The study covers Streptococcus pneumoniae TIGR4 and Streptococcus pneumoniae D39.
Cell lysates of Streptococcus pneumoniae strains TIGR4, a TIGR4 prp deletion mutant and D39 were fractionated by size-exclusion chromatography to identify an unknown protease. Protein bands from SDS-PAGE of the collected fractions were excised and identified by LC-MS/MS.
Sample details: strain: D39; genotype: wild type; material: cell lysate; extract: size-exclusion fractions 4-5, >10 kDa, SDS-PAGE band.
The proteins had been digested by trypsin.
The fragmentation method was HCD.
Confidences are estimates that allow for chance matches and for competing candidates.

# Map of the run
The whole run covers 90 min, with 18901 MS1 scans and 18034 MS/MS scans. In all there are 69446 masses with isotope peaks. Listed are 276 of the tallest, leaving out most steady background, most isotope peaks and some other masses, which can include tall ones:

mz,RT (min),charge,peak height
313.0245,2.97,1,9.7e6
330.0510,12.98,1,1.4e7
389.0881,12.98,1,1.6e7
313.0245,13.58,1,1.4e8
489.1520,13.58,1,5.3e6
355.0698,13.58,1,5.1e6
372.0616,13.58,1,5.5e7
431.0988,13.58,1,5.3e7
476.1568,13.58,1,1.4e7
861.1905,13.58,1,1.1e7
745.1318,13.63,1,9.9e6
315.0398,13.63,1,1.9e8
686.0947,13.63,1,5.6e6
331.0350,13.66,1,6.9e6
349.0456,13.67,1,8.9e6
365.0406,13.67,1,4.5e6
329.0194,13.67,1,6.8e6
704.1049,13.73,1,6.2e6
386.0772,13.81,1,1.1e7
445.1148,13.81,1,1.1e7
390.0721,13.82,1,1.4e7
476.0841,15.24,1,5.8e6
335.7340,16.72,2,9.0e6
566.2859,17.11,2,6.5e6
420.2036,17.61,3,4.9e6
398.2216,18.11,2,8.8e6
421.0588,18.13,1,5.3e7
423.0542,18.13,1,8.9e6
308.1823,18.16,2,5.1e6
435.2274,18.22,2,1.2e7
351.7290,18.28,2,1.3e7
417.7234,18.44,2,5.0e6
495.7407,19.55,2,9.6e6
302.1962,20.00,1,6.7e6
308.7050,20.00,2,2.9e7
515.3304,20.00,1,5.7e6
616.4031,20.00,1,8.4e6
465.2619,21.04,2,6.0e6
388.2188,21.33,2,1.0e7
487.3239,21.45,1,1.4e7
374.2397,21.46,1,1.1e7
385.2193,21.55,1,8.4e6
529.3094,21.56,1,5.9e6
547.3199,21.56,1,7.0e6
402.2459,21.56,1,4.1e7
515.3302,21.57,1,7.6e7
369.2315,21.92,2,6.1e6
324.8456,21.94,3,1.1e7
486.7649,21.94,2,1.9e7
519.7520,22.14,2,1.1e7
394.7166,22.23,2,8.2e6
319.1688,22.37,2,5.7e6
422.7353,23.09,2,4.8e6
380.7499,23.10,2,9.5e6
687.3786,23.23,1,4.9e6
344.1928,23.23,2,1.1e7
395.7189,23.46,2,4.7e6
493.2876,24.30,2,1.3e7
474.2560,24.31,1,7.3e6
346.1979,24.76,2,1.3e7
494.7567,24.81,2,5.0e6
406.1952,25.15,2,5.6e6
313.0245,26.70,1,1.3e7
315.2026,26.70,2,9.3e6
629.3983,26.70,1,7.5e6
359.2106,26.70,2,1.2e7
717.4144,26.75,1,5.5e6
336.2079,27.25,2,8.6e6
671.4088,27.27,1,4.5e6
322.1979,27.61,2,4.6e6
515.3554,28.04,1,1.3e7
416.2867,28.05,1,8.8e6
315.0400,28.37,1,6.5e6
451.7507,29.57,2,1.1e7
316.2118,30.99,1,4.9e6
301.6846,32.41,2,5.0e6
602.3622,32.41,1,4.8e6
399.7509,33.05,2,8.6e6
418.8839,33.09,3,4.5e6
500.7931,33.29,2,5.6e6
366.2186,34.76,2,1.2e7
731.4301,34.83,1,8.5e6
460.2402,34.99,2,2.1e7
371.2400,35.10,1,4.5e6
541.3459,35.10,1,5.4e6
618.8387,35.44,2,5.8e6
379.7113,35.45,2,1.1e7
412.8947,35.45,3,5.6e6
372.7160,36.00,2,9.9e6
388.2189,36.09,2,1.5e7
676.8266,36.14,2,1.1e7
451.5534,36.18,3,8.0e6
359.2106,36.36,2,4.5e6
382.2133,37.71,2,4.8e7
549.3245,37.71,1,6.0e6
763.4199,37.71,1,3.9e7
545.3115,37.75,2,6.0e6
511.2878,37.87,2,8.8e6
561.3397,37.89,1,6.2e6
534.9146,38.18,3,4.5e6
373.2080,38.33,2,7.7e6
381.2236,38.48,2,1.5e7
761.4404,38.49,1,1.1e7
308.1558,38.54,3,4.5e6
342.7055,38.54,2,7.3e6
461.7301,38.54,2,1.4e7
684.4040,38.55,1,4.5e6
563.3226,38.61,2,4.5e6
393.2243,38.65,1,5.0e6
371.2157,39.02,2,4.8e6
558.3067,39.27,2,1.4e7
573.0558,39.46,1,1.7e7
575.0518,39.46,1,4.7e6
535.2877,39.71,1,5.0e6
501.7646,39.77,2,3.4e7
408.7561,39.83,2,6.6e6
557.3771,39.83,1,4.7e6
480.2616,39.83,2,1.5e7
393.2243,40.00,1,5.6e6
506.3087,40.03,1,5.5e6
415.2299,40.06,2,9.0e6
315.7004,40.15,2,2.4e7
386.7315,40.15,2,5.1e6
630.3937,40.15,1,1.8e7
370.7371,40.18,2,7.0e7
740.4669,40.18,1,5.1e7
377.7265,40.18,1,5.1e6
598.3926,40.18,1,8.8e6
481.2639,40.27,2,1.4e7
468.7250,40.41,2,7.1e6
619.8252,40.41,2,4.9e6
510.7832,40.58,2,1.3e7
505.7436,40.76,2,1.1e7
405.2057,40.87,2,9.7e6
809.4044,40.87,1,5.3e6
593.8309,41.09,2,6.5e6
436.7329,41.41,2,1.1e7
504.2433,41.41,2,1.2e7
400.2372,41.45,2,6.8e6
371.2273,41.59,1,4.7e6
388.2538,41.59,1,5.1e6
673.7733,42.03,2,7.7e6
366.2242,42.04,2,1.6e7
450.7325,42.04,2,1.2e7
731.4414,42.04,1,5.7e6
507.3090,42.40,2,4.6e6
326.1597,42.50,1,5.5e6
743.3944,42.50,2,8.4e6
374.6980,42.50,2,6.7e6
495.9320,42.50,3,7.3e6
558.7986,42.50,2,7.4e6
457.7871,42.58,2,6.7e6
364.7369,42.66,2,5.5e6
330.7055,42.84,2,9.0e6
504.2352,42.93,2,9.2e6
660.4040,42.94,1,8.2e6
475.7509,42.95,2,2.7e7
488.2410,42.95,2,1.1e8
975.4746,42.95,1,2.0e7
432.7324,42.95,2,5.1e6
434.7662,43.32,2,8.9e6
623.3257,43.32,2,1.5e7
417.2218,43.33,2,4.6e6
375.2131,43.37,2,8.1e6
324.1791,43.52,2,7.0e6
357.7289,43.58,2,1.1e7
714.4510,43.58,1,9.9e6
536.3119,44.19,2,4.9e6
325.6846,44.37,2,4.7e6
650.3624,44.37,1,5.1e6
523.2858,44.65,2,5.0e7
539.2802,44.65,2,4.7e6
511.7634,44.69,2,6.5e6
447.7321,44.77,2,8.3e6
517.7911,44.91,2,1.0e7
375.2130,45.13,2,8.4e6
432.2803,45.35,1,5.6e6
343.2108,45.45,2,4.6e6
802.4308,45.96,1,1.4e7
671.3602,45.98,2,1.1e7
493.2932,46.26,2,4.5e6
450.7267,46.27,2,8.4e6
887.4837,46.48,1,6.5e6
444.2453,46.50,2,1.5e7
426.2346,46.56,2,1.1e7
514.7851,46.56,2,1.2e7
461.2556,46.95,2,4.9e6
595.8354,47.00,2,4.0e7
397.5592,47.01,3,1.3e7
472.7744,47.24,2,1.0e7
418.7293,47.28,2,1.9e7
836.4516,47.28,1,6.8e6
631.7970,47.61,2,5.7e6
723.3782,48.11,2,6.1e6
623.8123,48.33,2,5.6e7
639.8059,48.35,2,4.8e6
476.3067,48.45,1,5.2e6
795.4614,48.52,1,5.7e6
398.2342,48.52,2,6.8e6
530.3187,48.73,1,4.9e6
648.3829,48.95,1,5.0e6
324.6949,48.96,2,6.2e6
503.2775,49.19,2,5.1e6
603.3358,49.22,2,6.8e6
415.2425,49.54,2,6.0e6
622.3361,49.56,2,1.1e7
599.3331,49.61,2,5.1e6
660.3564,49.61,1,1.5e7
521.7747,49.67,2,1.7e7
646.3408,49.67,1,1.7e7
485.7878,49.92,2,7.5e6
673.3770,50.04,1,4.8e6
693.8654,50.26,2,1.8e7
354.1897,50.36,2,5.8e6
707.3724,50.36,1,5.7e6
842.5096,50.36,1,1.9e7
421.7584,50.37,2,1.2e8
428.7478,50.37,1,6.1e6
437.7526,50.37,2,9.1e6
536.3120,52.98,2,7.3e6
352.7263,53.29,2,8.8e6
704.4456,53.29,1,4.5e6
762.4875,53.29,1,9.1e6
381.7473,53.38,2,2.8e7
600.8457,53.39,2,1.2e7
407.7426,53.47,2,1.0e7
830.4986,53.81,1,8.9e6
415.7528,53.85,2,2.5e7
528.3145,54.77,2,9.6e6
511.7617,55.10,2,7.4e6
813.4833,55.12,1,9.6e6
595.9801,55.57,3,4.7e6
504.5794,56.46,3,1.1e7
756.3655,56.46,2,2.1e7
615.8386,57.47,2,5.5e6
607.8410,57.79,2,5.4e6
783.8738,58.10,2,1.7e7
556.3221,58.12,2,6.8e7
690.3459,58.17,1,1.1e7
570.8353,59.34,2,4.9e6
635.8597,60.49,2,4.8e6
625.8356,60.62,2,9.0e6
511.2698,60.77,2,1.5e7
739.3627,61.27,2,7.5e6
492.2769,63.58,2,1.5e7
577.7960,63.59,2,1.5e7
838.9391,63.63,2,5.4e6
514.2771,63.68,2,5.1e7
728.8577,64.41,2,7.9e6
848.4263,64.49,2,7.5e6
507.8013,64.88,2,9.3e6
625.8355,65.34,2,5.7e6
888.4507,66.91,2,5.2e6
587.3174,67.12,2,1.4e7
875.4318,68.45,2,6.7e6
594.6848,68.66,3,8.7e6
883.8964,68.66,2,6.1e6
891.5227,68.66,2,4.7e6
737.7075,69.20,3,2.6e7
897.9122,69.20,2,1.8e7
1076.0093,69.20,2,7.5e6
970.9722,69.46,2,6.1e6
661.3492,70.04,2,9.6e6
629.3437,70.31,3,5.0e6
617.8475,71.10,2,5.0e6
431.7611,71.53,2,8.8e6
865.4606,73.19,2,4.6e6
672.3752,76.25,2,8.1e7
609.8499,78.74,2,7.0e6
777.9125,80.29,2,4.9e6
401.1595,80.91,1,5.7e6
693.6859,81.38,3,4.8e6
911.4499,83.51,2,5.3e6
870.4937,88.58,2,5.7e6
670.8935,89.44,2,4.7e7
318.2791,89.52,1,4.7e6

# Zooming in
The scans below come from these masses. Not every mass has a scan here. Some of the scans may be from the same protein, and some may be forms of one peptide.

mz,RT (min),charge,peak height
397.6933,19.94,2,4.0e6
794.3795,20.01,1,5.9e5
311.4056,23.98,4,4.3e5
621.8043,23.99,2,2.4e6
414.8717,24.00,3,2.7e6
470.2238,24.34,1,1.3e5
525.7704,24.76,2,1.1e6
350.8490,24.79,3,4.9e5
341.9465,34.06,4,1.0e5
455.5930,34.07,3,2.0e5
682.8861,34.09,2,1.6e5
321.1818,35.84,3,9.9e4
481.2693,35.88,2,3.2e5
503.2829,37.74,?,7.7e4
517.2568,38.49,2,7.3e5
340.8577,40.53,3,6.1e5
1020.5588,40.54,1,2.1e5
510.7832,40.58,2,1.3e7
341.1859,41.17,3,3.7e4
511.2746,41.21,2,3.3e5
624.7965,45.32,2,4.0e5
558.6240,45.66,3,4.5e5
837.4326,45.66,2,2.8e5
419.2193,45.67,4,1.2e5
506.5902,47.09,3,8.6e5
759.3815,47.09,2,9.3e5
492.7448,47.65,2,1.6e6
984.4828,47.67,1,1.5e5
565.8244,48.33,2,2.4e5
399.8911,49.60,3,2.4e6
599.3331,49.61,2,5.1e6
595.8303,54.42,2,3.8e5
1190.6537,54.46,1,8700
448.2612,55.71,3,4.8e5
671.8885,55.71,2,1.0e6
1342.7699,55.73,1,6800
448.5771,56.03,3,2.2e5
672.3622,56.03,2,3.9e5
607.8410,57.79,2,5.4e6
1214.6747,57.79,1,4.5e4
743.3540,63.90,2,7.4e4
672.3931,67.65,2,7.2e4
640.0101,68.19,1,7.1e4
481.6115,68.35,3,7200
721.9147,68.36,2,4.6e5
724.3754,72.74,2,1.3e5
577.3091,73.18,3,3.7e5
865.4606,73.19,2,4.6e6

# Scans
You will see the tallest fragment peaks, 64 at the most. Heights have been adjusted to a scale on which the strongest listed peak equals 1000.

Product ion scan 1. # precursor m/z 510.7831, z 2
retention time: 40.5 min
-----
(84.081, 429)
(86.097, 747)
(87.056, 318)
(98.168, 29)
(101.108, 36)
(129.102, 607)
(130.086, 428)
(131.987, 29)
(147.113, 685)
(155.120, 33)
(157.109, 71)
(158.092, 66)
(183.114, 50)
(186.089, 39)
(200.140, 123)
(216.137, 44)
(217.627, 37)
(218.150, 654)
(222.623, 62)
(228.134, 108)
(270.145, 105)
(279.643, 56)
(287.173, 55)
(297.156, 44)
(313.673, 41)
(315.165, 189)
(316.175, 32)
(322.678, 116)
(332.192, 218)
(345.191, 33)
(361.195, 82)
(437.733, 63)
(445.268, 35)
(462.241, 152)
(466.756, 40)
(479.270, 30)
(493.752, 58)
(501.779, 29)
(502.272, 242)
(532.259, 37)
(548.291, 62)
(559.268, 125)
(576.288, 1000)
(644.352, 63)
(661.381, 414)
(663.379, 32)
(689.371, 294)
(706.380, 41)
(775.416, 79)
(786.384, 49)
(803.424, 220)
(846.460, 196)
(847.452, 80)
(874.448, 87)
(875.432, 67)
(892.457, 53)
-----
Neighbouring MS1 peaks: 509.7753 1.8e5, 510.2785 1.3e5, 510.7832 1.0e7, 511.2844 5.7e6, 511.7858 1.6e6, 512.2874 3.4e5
Explained peaks:
- y1 +K, 147.113
- y2 +A, 218.150
- y3 +N, 332.192
- y4 +I, 445.268
- b3 +RGF, 361.195
- b4 +T, 462.241
- b5 +N, 576.288
- b6 +I, 689.371
- b6++, 345.191
- b7 +N, 803.424
- b8 +A, 874.448
- b8++, 437.733
- y1-H2O, 129.102
- y1-NH3, 130.086
- y2-H2O, 200.140
- y3-NH3, 315.165
- y8-H2O, 846.460
- b4-H2O++, 222.623
- b5-NH3, 559.268
- b5-H2O++, 279.643
- b7-NH3, 786.384
- a5, 548.291
- a6, 661.381
- a7, 775.416
- precursor-H2O++, 501.779
- precursor-NH3++, 502.272
- int. NA-CO, 158.092
- int. NA, 186.089
- int. NI, 228.134
- imm. K-NH3, 84.081
- imm. L/I, 86.097
- imm. N, 87.056
- imm. K, 101.108
Likeliest peptide: RGFTNINAK
Match probability: 99%
Protein: Large ribosomal subunit protein uL15 (rplO, Q04ML7)

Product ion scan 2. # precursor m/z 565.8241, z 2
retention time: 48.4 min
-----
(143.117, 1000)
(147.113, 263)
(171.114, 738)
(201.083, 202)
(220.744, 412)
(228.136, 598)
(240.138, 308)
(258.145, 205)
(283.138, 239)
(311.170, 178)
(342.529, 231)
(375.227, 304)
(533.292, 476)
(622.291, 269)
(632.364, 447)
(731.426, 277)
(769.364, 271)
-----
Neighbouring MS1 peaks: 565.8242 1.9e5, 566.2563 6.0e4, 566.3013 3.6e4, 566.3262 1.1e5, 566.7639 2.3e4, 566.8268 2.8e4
Explained peaks:
- y1 +K, 147.113
- y3 +VE, 375.227
- y5 +GT, 533.292
- y6 +V, 632.364
- y7 +V, 731.426
- b2 +VA, 171.114
- b3 +G, 228.136
- y2-H2O, 258.145
- a2, 143.117
Likeliest peptide: VAGATVVGTVEK
Match probability: 99%
Protein: Large ribosomal subunit protein bL21 (rplU, Q04KI4)

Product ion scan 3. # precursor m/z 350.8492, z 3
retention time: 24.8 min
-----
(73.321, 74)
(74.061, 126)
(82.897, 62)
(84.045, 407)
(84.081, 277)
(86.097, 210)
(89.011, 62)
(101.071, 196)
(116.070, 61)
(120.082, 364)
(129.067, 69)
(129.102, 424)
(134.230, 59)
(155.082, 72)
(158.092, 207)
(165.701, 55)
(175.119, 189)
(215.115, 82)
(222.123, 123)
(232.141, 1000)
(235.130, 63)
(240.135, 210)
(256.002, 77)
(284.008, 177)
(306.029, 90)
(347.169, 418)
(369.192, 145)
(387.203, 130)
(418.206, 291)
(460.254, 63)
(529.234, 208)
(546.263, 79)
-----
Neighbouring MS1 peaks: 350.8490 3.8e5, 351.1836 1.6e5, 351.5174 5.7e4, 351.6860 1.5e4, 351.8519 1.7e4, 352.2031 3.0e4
Explained peaks:
- y1 +R, 175.119
- y2 +G, 232.141
- y3 +D, 347.169
- y4 +A, 418.206
- y5 +Q, 546.263
- y1-NH3, 158.092
- y2-NH3, 215.115
- y5-NH3, 529.234
- b2-NH3, 240.135
- b3-NH3, 387.203
- a1, 101.071
- imm. T, 74.061
- imm. Q-NH3, 84.045
- imm. K-NH3, 84.081
- imm. F, 120.082
Likeliest peptide: QKFTQADGR
Match probability: 99%
Protein: Large ribosomal subunit protein bL31B (rpmE2, Q04K26)

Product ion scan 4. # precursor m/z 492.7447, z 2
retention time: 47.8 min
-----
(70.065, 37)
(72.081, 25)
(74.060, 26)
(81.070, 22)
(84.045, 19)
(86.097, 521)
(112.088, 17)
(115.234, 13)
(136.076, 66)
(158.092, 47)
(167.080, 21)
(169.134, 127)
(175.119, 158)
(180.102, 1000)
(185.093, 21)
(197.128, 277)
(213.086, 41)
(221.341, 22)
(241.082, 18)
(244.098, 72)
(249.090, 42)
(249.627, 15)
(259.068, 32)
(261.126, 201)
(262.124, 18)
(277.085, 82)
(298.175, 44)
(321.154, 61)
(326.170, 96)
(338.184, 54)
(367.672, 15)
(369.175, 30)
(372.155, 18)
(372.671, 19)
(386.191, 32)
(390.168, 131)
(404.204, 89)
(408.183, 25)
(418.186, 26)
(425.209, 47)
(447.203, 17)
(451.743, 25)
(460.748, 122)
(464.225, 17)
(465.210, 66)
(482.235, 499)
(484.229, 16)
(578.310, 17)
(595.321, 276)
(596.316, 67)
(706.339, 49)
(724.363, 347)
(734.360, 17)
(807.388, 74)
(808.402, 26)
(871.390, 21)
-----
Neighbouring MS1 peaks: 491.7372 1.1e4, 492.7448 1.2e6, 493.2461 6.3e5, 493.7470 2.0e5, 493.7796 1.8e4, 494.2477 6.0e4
Explained peaks:
- y1 +R, 175.119
- y2 +Y, 338.184
- y3 +S, 425.209
- y4 +G, 482.235
- y5 +I, 595.321
- y6 +E, 724.363
- y7 +M[Oxidation], 871.390
- b2 +LM[Oxidation], 261.126
- b3 +E, 390.168
- y1-NH3, 158.092
- y2-NH3, 321.154
- y3-NH3, 408.183
- y4-H2O, 464.225
- y4-NH3, 465.210
- y6-H2O, 706.339
- b2-CH4SO, 197.128
- b3-CH4SO, 326.170
- b3-H2O, 372.155
- precursor-CH4SO++, 460.748
- precursor-NH3++, 484.229
- int. M[Oxidation]E-CO, 249.090
- int. M[Oxidation]E, 277.085
- imm. E-H2O, 84.045
- imm. L/I, 86.097
- imm. R-NH3, 112.088
- imm. Y, 136.076
Likeliest peptide: LM[Oxidation]EIGSYR
Match probability: 99%
Protein: Small ribosomal subunit protein uS13 (rpsM, Q04ML3)

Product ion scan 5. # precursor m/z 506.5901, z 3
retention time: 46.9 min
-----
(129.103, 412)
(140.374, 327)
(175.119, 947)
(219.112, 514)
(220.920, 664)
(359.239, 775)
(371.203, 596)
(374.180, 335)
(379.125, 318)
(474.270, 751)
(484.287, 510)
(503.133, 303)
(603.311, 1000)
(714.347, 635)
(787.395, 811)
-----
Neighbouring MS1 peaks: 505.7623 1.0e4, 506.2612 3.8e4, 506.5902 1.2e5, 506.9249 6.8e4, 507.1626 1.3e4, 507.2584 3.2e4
Explained peaks:
- y1 +R, 175.119
- y3 +AI, 359.239
- y4 +D, 474.270
- y5 +E, 603.311
- b3 +VRD, 371.203
- b4 +L, 484.287
- b7 +TSD, 787.395
- y6-NH3, 714.347
Likeliest peptide: VRDLTSDQEDAIR
Match probability: 99%
Protein: Small ribosomal subunit protein uS13 (rpsM, Q04ML3)

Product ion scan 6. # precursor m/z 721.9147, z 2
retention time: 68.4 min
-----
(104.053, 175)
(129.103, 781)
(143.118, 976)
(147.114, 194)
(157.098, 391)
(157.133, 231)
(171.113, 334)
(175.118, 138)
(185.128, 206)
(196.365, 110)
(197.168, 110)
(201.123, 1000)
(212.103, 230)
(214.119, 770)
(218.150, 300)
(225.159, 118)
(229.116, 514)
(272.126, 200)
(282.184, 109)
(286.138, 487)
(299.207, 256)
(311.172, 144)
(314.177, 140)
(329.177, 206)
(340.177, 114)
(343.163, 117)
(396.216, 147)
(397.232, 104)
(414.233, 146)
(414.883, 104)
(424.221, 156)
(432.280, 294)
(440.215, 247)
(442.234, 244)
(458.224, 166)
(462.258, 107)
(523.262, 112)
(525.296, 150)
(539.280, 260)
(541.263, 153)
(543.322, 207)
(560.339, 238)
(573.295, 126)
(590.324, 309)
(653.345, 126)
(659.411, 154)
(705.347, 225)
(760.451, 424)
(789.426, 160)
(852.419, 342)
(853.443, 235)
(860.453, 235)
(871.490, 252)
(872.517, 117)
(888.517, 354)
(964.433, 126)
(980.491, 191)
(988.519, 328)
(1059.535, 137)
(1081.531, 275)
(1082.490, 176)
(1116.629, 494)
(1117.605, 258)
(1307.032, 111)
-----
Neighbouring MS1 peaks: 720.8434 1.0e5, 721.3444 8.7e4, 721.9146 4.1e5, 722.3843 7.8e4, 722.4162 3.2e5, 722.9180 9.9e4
Explained peaks:
- y1 +K, 147.114
- y2 +A, 218.150
- y4 +TI, 432.280
- y5 +Q, 560.339
- y6 +V, 659.411
- y7 +T, 760.451
- y8 +Q, 888.517
- y10 +DI, 1116.629
- b2 +GV, 157.098
- b3 +G, 214.119
- b5 +ID, 442.234
- y2-NH3, 201.123
- y8-NH3, 871.490
- b5-H2O, 424.221
- a2, 129.103
- a5, 414.233
- int. GID, 286.138
- int. DIQT, 458.224
Likeliest peptide: GVGIDIQTVQTIAK
Match probability: 99%
Protein: Uridylate kinase (pyrH, Q04KY1)

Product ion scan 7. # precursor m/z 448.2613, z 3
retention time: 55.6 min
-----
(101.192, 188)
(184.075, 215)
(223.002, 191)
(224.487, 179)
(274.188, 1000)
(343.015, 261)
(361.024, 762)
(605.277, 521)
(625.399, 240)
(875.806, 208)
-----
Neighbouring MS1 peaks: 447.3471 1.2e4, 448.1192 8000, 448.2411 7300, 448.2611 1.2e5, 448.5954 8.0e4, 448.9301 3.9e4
Explained peaks:
- y2 +VR, 274.188
- y5 +SED, 605.277
- b7, 625.399
Likeliest peptide: KILAAAGISEDVR
Match probability: 90%
Protein: Small ribosomal subunit protein uS13 (rpsM, Q04ML3)

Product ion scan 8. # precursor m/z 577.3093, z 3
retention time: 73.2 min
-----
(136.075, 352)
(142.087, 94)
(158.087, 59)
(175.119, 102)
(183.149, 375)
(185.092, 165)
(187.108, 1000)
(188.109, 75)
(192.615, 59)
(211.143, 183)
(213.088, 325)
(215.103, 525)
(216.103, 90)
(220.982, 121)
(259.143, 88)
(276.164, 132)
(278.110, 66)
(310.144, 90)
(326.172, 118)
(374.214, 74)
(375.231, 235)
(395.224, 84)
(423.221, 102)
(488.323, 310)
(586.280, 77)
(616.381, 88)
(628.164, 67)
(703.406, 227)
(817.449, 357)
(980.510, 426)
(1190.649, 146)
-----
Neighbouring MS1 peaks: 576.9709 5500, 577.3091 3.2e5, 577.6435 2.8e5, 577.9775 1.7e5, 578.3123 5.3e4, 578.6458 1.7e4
Explained peaks:
- y1 +R, 175.119
- y2 +T, 276.164
- y3 +V, 375.231
- y4 +L, 488.323
- y5 +Q, 616.381
- y6 +S, 703.406
- y7 +N, 817.449
- y8 +Y, 980.510
- y10 +PL, 1190.649
- b2 +DV, 215.103
- y2-NH3, 259.143
- a2, 187.108
- int. LP-CO, 183.149
- int. PD-CO, 185.092
- int. LP, 211.143
- int. PD, 213.088
- int. YN, 278.110
- int. LPD, 326.172
- int. LPDP, 423.221
- imm. Y, 136.075
Likeliest peptide: DVLPDPLYNSQLVTR
Match probability: 99%
Protein: Small ribosomal subunit protein uS7 (rpsG, Q04MH8)

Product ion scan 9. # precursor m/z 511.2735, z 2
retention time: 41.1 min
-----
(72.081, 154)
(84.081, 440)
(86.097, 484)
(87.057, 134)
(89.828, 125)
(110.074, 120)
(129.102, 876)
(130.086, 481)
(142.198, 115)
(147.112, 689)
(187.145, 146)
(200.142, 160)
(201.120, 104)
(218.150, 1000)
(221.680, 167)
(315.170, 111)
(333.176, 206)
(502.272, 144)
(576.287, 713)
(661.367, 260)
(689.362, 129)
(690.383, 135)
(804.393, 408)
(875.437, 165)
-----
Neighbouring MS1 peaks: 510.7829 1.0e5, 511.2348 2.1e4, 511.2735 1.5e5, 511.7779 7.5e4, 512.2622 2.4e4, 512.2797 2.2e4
Relative to scan 1, this peptide measures about 0.98 Da heavier. The peaks in common include scan 1's b5, b6, y1 and y2. Moved by the same mass: scan 1's b7 to 804.393, b8 to 875.437, y3 to 333.176.
Explained peaks:
- y1 +K, 147.112
- y2 +A, 218.150
- y3 +N[Deamidated], 333.176
- b5, 576.287
- b6 +I, 689.362
- b7 +N[Deamidated], 804.393
- b8 +A, 875.437
- y1-H2O, 129.102
- y1-NH3, 130.086
- y2-NH3, 201.120
- precursor-H2O++, 502.272
- imm. K-NH3, 84.081
- imm. L/I, 86.097
Likeliest peptide: RGFTNIN[Deamidated]AK
Match probability: 98%
Protein: Large ribosomal subunit protein uL15 (rplO, Q04ML7)

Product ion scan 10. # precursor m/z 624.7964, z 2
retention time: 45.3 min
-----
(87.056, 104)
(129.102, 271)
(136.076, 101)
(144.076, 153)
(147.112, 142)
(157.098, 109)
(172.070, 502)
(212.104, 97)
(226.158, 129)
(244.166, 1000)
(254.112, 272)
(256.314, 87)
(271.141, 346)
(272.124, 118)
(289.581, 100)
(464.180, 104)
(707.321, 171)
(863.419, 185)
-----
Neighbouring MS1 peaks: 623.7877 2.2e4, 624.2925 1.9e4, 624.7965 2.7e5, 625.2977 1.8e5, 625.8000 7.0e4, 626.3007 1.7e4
Explained peaks:
- y1 +K, 147.112
- y2 +P, 244.166
- y8, 863.419
- b2 +NG, 172.070
- b3 +V, 271.141
- y1-H2O, 129.102
- b3-NH3, 254.112
- a1, 87.056
- a2, 144.076
- int. GV, 157.098
- int. GVD, 272.124
- imm. Y, 136.076
Likeliest peptide: NGVDGVYNADPK
Match probability: 90%
Protein: Uridylate kinase (pyrH, Q04KY1)

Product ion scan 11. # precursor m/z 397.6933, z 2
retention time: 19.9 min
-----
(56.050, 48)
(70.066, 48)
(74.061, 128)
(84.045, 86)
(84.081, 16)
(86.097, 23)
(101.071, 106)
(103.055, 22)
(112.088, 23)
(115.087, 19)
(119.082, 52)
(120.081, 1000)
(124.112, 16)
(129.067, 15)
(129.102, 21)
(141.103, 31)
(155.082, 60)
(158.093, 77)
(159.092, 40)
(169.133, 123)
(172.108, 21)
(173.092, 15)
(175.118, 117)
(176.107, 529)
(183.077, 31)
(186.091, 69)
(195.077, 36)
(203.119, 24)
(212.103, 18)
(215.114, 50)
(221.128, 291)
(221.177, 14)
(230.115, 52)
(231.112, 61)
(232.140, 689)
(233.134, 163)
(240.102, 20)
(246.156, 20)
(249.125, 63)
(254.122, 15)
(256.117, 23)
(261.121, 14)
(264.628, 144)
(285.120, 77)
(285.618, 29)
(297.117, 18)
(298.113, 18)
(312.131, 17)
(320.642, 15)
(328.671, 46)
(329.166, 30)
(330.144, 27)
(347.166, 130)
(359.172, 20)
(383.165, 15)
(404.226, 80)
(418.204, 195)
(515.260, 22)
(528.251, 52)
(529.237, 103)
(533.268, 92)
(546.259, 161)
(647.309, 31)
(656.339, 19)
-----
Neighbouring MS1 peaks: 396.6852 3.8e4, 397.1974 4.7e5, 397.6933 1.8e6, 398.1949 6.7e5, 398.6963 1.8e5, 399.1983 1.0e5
Compared with scan 3, this peptide measures about 256.15 Da lighter. Shared peaks include that scan's y1, y2, y3, y4 and y5.
Explained peaks:
- y1 +R, 175.118
- y2 +G, 232.140
- y3 +D, 347.166
- y4 +A, 418.204
- y5 +Q, 546.259
- y6 +T, 647.309
- b2 +FT, 249.125
- y1-NH3, 158.093
- y2-NH3, 215.114
- y3-NH3, 330.144
- y5-H2O, 528.251
- y5-NH3, 529.237
- y5-H2O++, 264.628
- b2-H2O, 231.112
- b3-H2O, 359.172
- a2, 221.128
- int. TQ-H2O, 212.103
- int. TQ, 230.115
- imm. T, 74.061
- imm. Q-NH3, 84.045
- imm. Q, 101.071
- imm. R-NH3, 112.088
- imm. F, 120.081
Likeliest peptide: FTQADGR
Match probability: 99%
Protein: Large ribosomal subunit protein bL31B (rpmE2, Q04K26)

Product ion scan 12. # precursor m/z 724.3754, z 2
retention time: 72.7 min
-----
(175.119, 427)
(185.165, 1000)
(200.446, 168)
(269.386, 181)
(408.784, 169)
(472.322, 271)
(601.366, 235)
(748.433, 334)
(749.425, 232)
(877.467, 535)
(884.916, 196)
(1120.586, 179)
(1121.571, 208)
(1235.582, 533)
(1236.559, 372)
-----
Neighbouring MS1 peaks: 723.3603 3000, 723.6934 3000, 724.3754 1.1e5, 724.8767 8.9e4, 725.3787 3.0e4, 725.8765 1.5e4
Explained peaks:
- y1 +R, 175.119
- y4 +ALI, 472.322
- y5 +E, 601.366
- y6 +F, 748.433
- y7 +E, 877.467
- y9 +NE, 1120.586
- y10 +D, 1235.582
- a2, 185.165
Likeliest peptide: IVDNEEFEALIR
Match probability: 99%
Protein: Rhodanese-like domain (SPD_0590, A0A0H2ZLF6)

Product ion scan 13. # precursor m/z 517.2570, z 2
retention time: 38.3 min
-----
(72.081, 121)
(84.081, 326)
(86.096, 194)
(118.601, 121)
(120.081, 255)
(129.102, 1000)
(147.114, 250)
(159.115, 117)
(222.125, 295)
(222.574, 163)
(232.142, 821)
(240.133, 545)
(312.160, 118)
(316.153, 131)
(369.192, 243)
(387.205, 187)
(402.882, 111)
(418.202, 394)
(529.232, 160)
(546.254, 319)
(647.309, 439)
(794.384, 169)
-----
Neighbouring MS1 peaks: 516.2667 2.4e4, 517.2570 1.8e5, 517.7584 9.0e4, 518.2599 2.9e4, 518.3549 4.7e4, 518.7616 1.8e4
Against scan 3, the neutral mass is about 17.03 Da lighter. Recurring here: that scan's y2, y4 and y5.
Explained peaks:
- y2 +GR, 232.142
- y4 +AD, 418.202
- y5 +Q, 546.254
- y6 +T, 647.309
- y7 +F, 794.384
- b2 +[Gln->pyro-Glu]-QK, 240.133
- b3 +F, 387.205
- y5-NH3, 529.232
- b2-H2O, 222.125
- b3-H2O, 369.192
- imm. K-NH3, 84.081
- imm. F, 120.081
Likeliest peptide: [Gln->pyro-Glu]-QKFTQADGR
Match probability: 99%
Protein: Large ribosomal subunit protein bL31B (rpmE2, Q04K26)

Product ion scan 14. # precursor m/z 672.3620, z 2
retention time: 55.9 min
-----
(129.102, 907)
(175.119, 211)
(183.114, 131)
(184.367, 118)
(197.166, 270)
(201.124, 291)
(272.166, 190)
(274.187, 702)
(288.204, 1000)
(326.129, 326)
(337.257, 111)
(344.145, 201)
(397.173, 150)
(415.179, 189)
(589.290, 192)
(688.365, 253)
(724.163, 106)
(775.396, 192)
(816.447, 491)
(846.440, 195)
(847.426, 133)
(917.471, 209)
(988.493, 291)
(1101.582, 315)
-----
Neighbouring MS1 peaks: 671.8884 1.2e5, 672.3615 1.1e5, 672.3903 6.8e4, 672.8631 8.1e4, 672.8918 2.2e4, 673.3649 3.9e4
Explained peaks:
- y1 +R, 175.119
- y2 +L, 288.204
- y5 +EGD, 589.290
- y6 +V, 688.365
- y7 +K, 816.447
- b3 +EVD, 344.145
- b4 +A, 415.179
- b3-H2O, 326.129
- b4-H2O, 397.173
- a2, 201.124
Likeliest peptide: EVDAIKVEGDLR
Match probability: 99%
Protein: Small ribosomal subunit protein uS13 (rpsM, Q04ML3)

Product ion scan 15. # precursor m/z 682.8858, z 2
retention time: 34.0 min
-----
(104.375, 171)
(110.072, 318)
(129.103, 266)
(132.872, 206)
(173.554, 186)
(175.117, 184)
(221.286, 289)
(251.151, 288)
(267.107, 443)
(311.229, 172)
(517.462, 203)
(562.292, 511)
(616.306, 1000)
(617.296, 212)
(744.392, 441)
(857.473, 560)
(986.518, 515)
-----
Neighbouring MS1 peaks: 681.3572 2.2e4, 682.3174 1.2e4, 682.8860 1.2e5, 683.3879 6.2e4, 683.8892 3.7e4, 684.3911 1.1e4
Explained peaks:
- y1 +R, 175.117
- y6, 616.306
- y7 +K, 744.392
- y8 +L, 857.473
- y9 +E, 986.518
- y10++ +H, 562.292
- int. HE, 267.107
- imm. H, 110.072
Likeliest peptide: KLHELKPAEGSR
Match probability: 99%
Protein: Large ribosomal subunit protein uL15 (rplO, Q04ML7)

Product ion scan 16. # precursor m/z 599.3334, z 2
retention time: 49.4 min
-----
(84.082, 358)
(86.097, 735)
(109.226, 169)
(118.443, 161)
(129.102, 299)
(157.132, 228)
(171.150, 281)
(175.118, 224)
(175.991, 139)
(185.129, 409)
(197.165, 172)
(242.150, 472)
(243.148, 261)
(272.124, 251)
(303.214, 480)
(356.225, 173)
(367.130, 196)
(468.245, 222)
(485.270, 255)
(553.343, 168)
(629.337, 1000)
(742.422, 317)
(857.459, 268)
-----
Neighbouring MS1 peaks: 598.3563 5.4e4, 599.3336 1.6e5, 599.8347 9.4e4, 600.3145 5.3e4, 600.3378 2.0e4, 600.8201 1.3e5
Explained peaks:
- y1 +R, 175.118
- y2 +K, 303.214
- y5 +PND, 629.337
- y6 +I, 742.422
- b2 +IA, 185.129
- b3 +G, 242.150
- a2, 157.132
- int. GVD, 272.124
- imm. K-NH3, 84.082
- imm. L/I, 86.097
Likeliest peptide: IAGVDIPNDKR
Match probability: 99%
Protein: Small ribosomal subunit protein uS13 (rpsM, Q04ML3)

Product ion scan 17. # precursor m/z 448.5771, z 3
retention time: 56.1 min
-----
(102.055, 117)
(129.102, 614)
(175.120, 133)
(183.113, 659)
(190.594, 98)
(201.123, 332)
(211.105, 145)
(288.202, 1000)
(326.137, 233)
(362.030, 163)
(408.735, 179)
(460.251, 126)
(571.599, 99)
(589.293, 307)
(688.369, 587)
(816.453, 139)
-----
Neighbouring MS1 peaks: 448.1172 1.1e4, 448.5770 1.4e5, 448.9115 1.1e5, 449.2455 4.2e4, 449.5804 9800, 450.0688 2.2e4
Same neutral mass as scan 14, in a different charge state and at about the same time. The peaks in common include that scan's y1, y2, y5, y6 and y7.
Explained peaks:
- y1 +R, 175.120
- y2 +L, 288.202
- y4 +GD, 460.251
- y5 +E, 589.293
- y6 +V, 688.369
- y7 +K, 816.453
- y7++, 408.735
- b2-H2O, 211.105
- b3-H2O, 326.137
- a1, 102.055
- a2, 201.123
Likeliest peptide: EVDAIKVEGDLR
Match probability: 99%
Protein: Small ribosomal subunit protein uS13 (rpsM, Q04ML3)

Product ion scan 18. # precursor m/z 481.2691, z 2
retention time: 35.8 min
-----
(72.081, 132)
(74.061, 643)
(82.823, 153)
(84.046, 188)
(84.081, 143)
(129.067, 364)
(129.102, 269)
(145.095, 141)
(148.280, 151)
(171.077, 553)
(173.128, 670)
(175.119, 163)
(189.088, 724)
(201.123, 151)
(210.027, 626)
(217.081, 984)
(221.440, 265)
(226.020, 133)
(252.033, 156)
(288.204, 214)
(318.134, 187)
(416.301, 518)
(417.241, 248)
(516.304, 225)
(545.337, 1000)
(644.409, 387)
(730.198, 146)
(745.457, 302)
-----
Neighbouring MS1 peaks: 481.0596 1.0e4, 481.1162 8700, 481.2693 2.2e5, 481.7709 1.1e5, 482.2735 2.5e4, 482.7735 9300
Explained peaks:
- y3 +LRK, 416.301
- y4 +E, 545.337
- y5 +V, 644.409
- y6 +T, 745.457
- b2 +TD, 217.081
- b3 +T, 318.134
- y1-H2O, 129.102
- a1, 74.061
- a2, 189.088
- int. TV-CO, 173.128
- int. TV, 201.123
- imm. V, 72.081
- imm. E-H2O, 84.046
- imm. K-NH3, 84.081
Likeliest peptide: TDTVELRK
Match probability: 98%
Protein: Phosphate import ATP-binding protein PstB 1 (pstB1, P63373)

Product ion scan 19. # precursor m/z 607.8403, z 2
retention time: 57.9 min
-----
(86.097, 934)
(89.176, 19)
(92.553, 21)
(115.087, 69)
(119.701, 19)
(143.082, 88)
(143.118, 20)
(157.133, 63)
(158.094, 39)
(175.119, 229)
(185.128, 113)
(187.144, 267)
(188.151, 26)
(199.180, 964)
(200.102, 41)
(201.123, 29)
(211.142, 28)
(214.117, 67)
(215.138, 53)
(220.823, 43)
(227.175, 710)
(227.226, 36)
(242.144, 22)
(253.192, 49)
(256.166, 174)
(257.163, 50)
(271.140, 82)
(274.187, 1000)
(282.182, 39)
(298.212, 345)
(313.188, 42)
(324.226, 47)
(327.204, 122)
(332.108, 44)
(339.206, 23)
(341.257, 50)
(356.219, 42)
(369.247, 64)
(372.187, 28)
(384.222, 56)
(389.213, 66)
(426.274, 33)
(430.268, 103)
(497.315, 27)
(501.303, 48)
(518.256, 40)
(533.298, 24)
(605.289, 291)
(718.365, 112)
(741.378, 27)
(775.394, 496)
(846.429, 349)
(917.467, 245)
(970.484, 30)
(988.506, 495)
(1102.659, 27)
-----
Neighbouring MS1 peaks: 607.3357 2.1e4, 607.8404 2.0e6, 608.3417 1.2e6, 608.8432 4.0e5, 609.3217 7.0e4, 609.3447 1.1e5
Explained peaks:
- y1 +R, 175.119
- y2 +V, 274.187
- y3 +D, 389.213
- y4 +E, 518.256
- y5 +S, 605.289
- y6 +I, 718.365
- y7 +G, 775.394
- y8 +A, 846.429
- y9 +A, 917.467
- y10 +A, 988.506
- b2 +IL, 227.175
- b3 +A, 298.212
- b4 +A, 369.247
- y1-NH3, 158.094
- y2-NH3, 257.163
- y3-NH3, 372.187
- a2, 199.180
- a4, 341.257
- int. AA-CO, 115.087
- int. AA, 143.082
- int. LA-CO, 157.133
- int. LA, 185.128
- int. AAG, 200.102
- int. IS, 201.123
- int. AAA, 214.117
- int. LAA, 256.166
- int. AAAG, 271.140
- int. AAGI, 313.188
- int. LAAA, 327.204
- int. SED, 332.108
- imm. L/I, 86.097
Likeliest peptide: ILAAAGISEDVR
Match probability: 99%
Protein: Small ribosomal subunit protein uS13 (rpsM, Q04ML3)

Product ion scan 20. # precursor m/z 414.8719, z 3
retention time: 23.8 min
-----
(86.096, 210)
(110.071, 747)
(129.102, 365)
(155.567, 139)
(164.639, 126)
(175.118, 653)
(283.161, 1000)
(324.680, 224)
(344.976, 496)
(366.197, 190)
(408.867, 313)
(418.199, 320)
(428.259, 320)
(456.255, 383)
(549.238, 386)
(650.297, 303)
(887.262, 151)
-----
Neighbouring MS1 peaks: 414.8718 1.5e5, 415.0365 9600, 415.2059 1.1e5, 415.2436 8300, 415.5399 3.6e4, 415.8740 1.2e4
Explained peaks:
- y1 +R, 175.118
- y3 +QD, 418.199
- y4 +M, 549.238
- y5 +T, 650.297
- b4, 456.255
- a4, 428.259
- precursor-H2O+++, 408.867
- imm. L/I, 86.096
- imm. H, 110.071
Likeliest peptide: LRGEHTMQDR
Match probability: 99%
Protein: Small ribosomal subunit protein uS7 (rpsG, Q04MH8)

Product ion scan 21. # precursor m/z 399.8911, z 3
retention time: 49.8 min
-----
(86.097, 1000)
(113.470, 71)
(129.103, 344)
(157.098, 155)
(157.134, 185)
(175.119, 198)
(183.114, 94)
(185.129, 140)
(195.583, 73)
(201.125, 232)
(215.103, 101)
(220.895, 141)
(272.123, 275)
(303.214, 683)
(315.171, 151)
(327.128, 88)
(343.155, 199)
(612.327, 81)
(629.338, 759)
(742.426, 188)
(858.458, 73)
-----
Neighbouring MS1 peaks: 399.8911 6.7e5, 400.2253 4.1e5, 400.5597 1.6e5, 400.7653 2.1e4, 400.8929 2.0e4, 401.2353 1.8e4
The same neutral mass as scan 16, at another charge and at about the same time. Shared peaks include scan 16's b2, y1, y2, y5 and y6.
Explained peaks:
- y1 +R, 175.119
- y2 +K, 303.214
- y5 +PND, 629.338
- y5++, 315.171
- y6 +I, 742.426
- b2 +IA, 185.129
- a2, 157.134
- int. GV-CO, 129.103
- int. GV, 157.098
- int. VD, 215.103
- int. GVD, 272.123
- int. PND, 327.128
- imm. L/I, 86.097
Likeliest peptide: IAGVDIPNDKR
Match probability: 99%
Protein: Small ribosomal subunit protein uS13 (rpsM, Q04ML3)

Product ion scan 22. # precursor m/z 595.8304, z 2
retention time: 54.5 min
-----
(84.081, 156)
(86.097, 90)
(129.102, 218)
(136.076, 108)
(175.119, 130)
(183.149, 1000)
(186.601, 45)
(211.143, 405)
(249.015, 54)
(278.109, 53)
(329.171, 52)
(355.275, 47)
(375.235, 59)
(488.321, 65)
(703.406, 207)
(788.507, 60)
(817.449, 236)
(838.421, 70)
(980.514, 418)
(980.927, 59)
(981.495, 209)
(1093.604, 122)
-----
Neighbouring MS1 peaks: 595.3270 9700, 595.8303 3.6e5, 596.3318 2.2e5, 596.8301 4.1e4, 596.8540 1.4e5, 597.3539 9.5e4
Against scan 8, this peptide measures about 539.26 Da lighter. Recurring here: scan 8's y1, y3, y4, y6, y7 and y8.
Explained peaks:
- y1 +R, 175.119
- y3 +VT, 375.235
- y4 +L, 488.321
- y6 +SQ, 703.406
- y7 +N, 817.449
- y8 +Y, 980.514
- y9 +L, 1093.604
- b2 +PL, 211.143
- a2, 183.149
- imm. L/I, 86.097
- imm. Y, 136.076
Likeliest peptide: PLYNSQLVTR
Match probability: 99%
Protein: Small ribosomal subunit protein uS7 (rpsG, Q04MH8)

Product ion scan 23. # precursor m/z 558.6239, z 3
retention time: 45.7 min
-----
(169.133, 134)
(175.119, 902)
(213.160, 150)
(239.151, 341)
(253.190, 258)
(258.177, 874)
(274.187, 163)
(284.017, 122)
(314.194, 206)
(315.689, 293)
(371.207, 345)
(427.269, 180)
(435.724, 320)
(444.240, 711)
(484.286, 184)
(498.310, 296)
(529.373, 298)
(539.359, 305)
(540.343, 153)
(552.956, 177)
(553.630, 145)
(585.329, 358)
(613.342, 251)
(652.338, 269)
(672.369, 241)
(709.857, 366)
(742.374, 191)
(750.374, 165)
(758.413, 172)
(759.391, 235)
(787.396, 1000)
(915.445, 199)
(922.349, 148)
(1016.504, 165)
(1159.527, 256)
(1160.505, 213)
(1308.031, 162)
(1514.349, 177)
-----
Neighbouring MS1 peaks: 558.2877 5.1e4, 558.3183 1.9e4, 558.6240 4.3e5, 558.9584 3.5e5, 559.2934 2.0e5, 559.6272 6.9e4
Compared with scan 5, this peptide measures about 156.10 Da heavier. Recurring here: scan 5's b3, b4, b7 and y1.
Explained peaks:
- y1 +R, 175.119
- y4++ +AIR, 258.177
- y5++ +D, 315.689
- y7++ +QE, 444.240
- y11++, 652.338
- y12++ +D, 709.857
- b3 +VRD, 371.207
- b4 +L, 484.286
- b5 +T, 585.329
- b6 +S, 672.369
- b7 +D, 787.396
- b8 +Q, 915.445
- b10 +ED, 1159.527
- b13++ +AIR, 750.374
- y2-NH3, 314.194
- y3-NH3, 427.269
- y4-NH3, 498.310
- y5-NH3, 613.342
- y6-NH3, 742.374
- y7-NH3++, 435.724
- b2-NH3, 239.151
- precursor-NH3+++, 552.956
Likeliest peptide: VRDLTSDQEDAIRR
Match probability: 99%
Protein: Small ribosomal subunit protein uS13 (rpsM, Q04ML3)

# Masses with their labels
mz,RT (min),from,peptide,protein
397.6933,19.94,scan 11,FTQADGR,rpmE2
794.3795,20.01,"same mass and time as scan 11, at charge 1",FTQADGR,rpmE2
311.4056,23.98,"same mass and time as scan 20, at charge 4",LRGEHTMQDR,rpsG
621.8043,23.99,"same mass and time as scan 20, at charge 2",LRGEHTMQDR,rpsG
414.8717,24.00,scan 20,LRGEHTMQDR,rpsG
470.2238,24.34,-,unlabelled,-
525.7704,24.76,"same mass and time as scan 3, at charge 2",QKFTQADGR,rpmE2
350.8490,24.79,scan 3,QKFTQADGR,rpmE2
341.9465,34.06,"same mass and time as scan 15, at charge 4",KLHELKPAEGSR,rplO
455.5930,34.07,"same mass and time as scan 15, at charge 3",KLHELKPAEGSR,rplO
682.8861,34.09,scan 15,KLHELKPAEGSR,rplO
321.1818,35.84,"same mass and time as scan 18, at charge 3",TDTVELRK,pstB1
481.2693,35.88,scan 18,TDTVELRK,pstB1
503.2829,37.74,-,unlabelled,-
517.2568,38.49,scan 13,[Gln->pyro-Glu]-QKFTQADGR,rpmE2
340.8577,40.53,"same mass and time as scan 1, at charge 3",RGFTNINAK,rplO
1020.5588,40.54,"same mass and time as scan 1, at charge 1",RGFTNINAK,rplO
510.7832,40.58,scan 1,RGFTNINAK,rplO
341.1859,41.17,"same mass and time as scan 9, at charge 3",RGFTNIN[Deamidated]AK,rplO
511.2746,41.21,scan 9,RGFTNIN[Deamidated]AK,rplO
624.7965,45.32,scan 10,NGVDGVYNADPK,pyrH
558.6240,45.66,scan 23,VRDLTSDQEDAIRR,rpsM
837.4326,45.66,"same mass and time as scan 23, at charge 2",VRDLTSDQEDAIRR,rpsM
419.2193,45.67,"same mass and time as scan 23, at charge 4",VRDLTSDQEDAIRR,rpsM
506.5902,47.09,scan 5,VRDLTSDQEDAIR,rpsM
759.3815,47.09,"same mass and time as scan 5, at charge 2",VRDLTSDQEDAIR,rpsM
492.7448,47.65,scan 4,LM[Oxidation]EIGSYR,rpsM
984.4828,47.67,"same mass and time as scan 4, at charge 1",LM[Oxidation]EIGSYR,rpsM
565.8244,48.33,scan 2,VAGATVVGTVEK,rplU
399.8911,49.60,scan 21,IAGVDIPNDKR,rpsM
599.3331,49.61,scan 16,IAGVDIPNDKR,rpsM
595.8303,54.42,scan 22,PLYNSQLVTR,rpsG
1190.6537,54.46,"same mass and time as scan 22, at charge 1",PLYNSQLVTR,rpsG
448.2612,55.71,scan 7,KILAAAGISEDVR,rpsM
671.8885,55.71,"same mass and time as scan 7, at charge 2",KILAAAGISEDVR,rpsM
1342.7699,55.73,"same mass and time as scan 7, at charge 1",KILAAAGISEDVR,rpsM
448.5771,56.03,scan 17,EVDAIKVEGDLR,rpsM
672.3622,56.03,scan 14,EVDAIKVEGDLR,rpsM
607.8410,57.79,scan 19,ILAAAGISEDVR,rpsM
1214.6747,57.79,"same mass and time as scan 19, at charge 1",ILAAAGISEDVR,rpsM
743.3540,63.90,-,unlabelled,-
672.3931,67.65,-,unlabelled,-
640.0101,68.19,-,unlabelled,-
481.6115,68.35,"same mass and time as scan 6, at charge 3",GVGIDIQTVQTIAK,pyrH
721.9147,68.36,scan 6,GVGIDIQTVQTIAK,pyrH
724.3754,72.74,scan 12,IVDNEEFEALIR,Rhodanese-like domain (A0A0H2ZLF6)
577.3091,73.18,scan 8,DVLPDPLYNSQLVTR,rpsG
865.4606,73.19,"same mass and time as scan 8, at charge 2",DVLPDPLYNSQLVTR,rpsG

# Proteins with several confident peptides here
- Scans 1, 9 and 15: 2 peptides of Large ribosomal subunit protein uL15 (rplO, Q04ML7). These scans cover residues 2-13 and 64-72 of its 146 residues.
- Scans 3, 11 and 13: 2 peptides of Large ribosomal subunit protein bL31B (rpmE2, Q04K26). These scans cover residues 61-69 of its 80 residues.
- Scans 4, 5, 7, 14, 16, 17, 19, 21 and 23: 7 peptides of Small ribosomal subunit protein uS13 (rpsM, Q04ML3). These scans cover residues 4-14, 32-70 and 80-87 of its 121 residues.
- Scans 6 and 10: 2 peptides of Uridylate kinase (pyrH, Q04KY1). These scans cover residues 23-36 and 163-174 of its 245 residues.
- Scans 8, 20 and 22: 3 peptides of Small ribosomal subunit protein uS7 (rpsG, Q04MH8). These scans cover residues 11-25 and 110-119 of its 156 residues.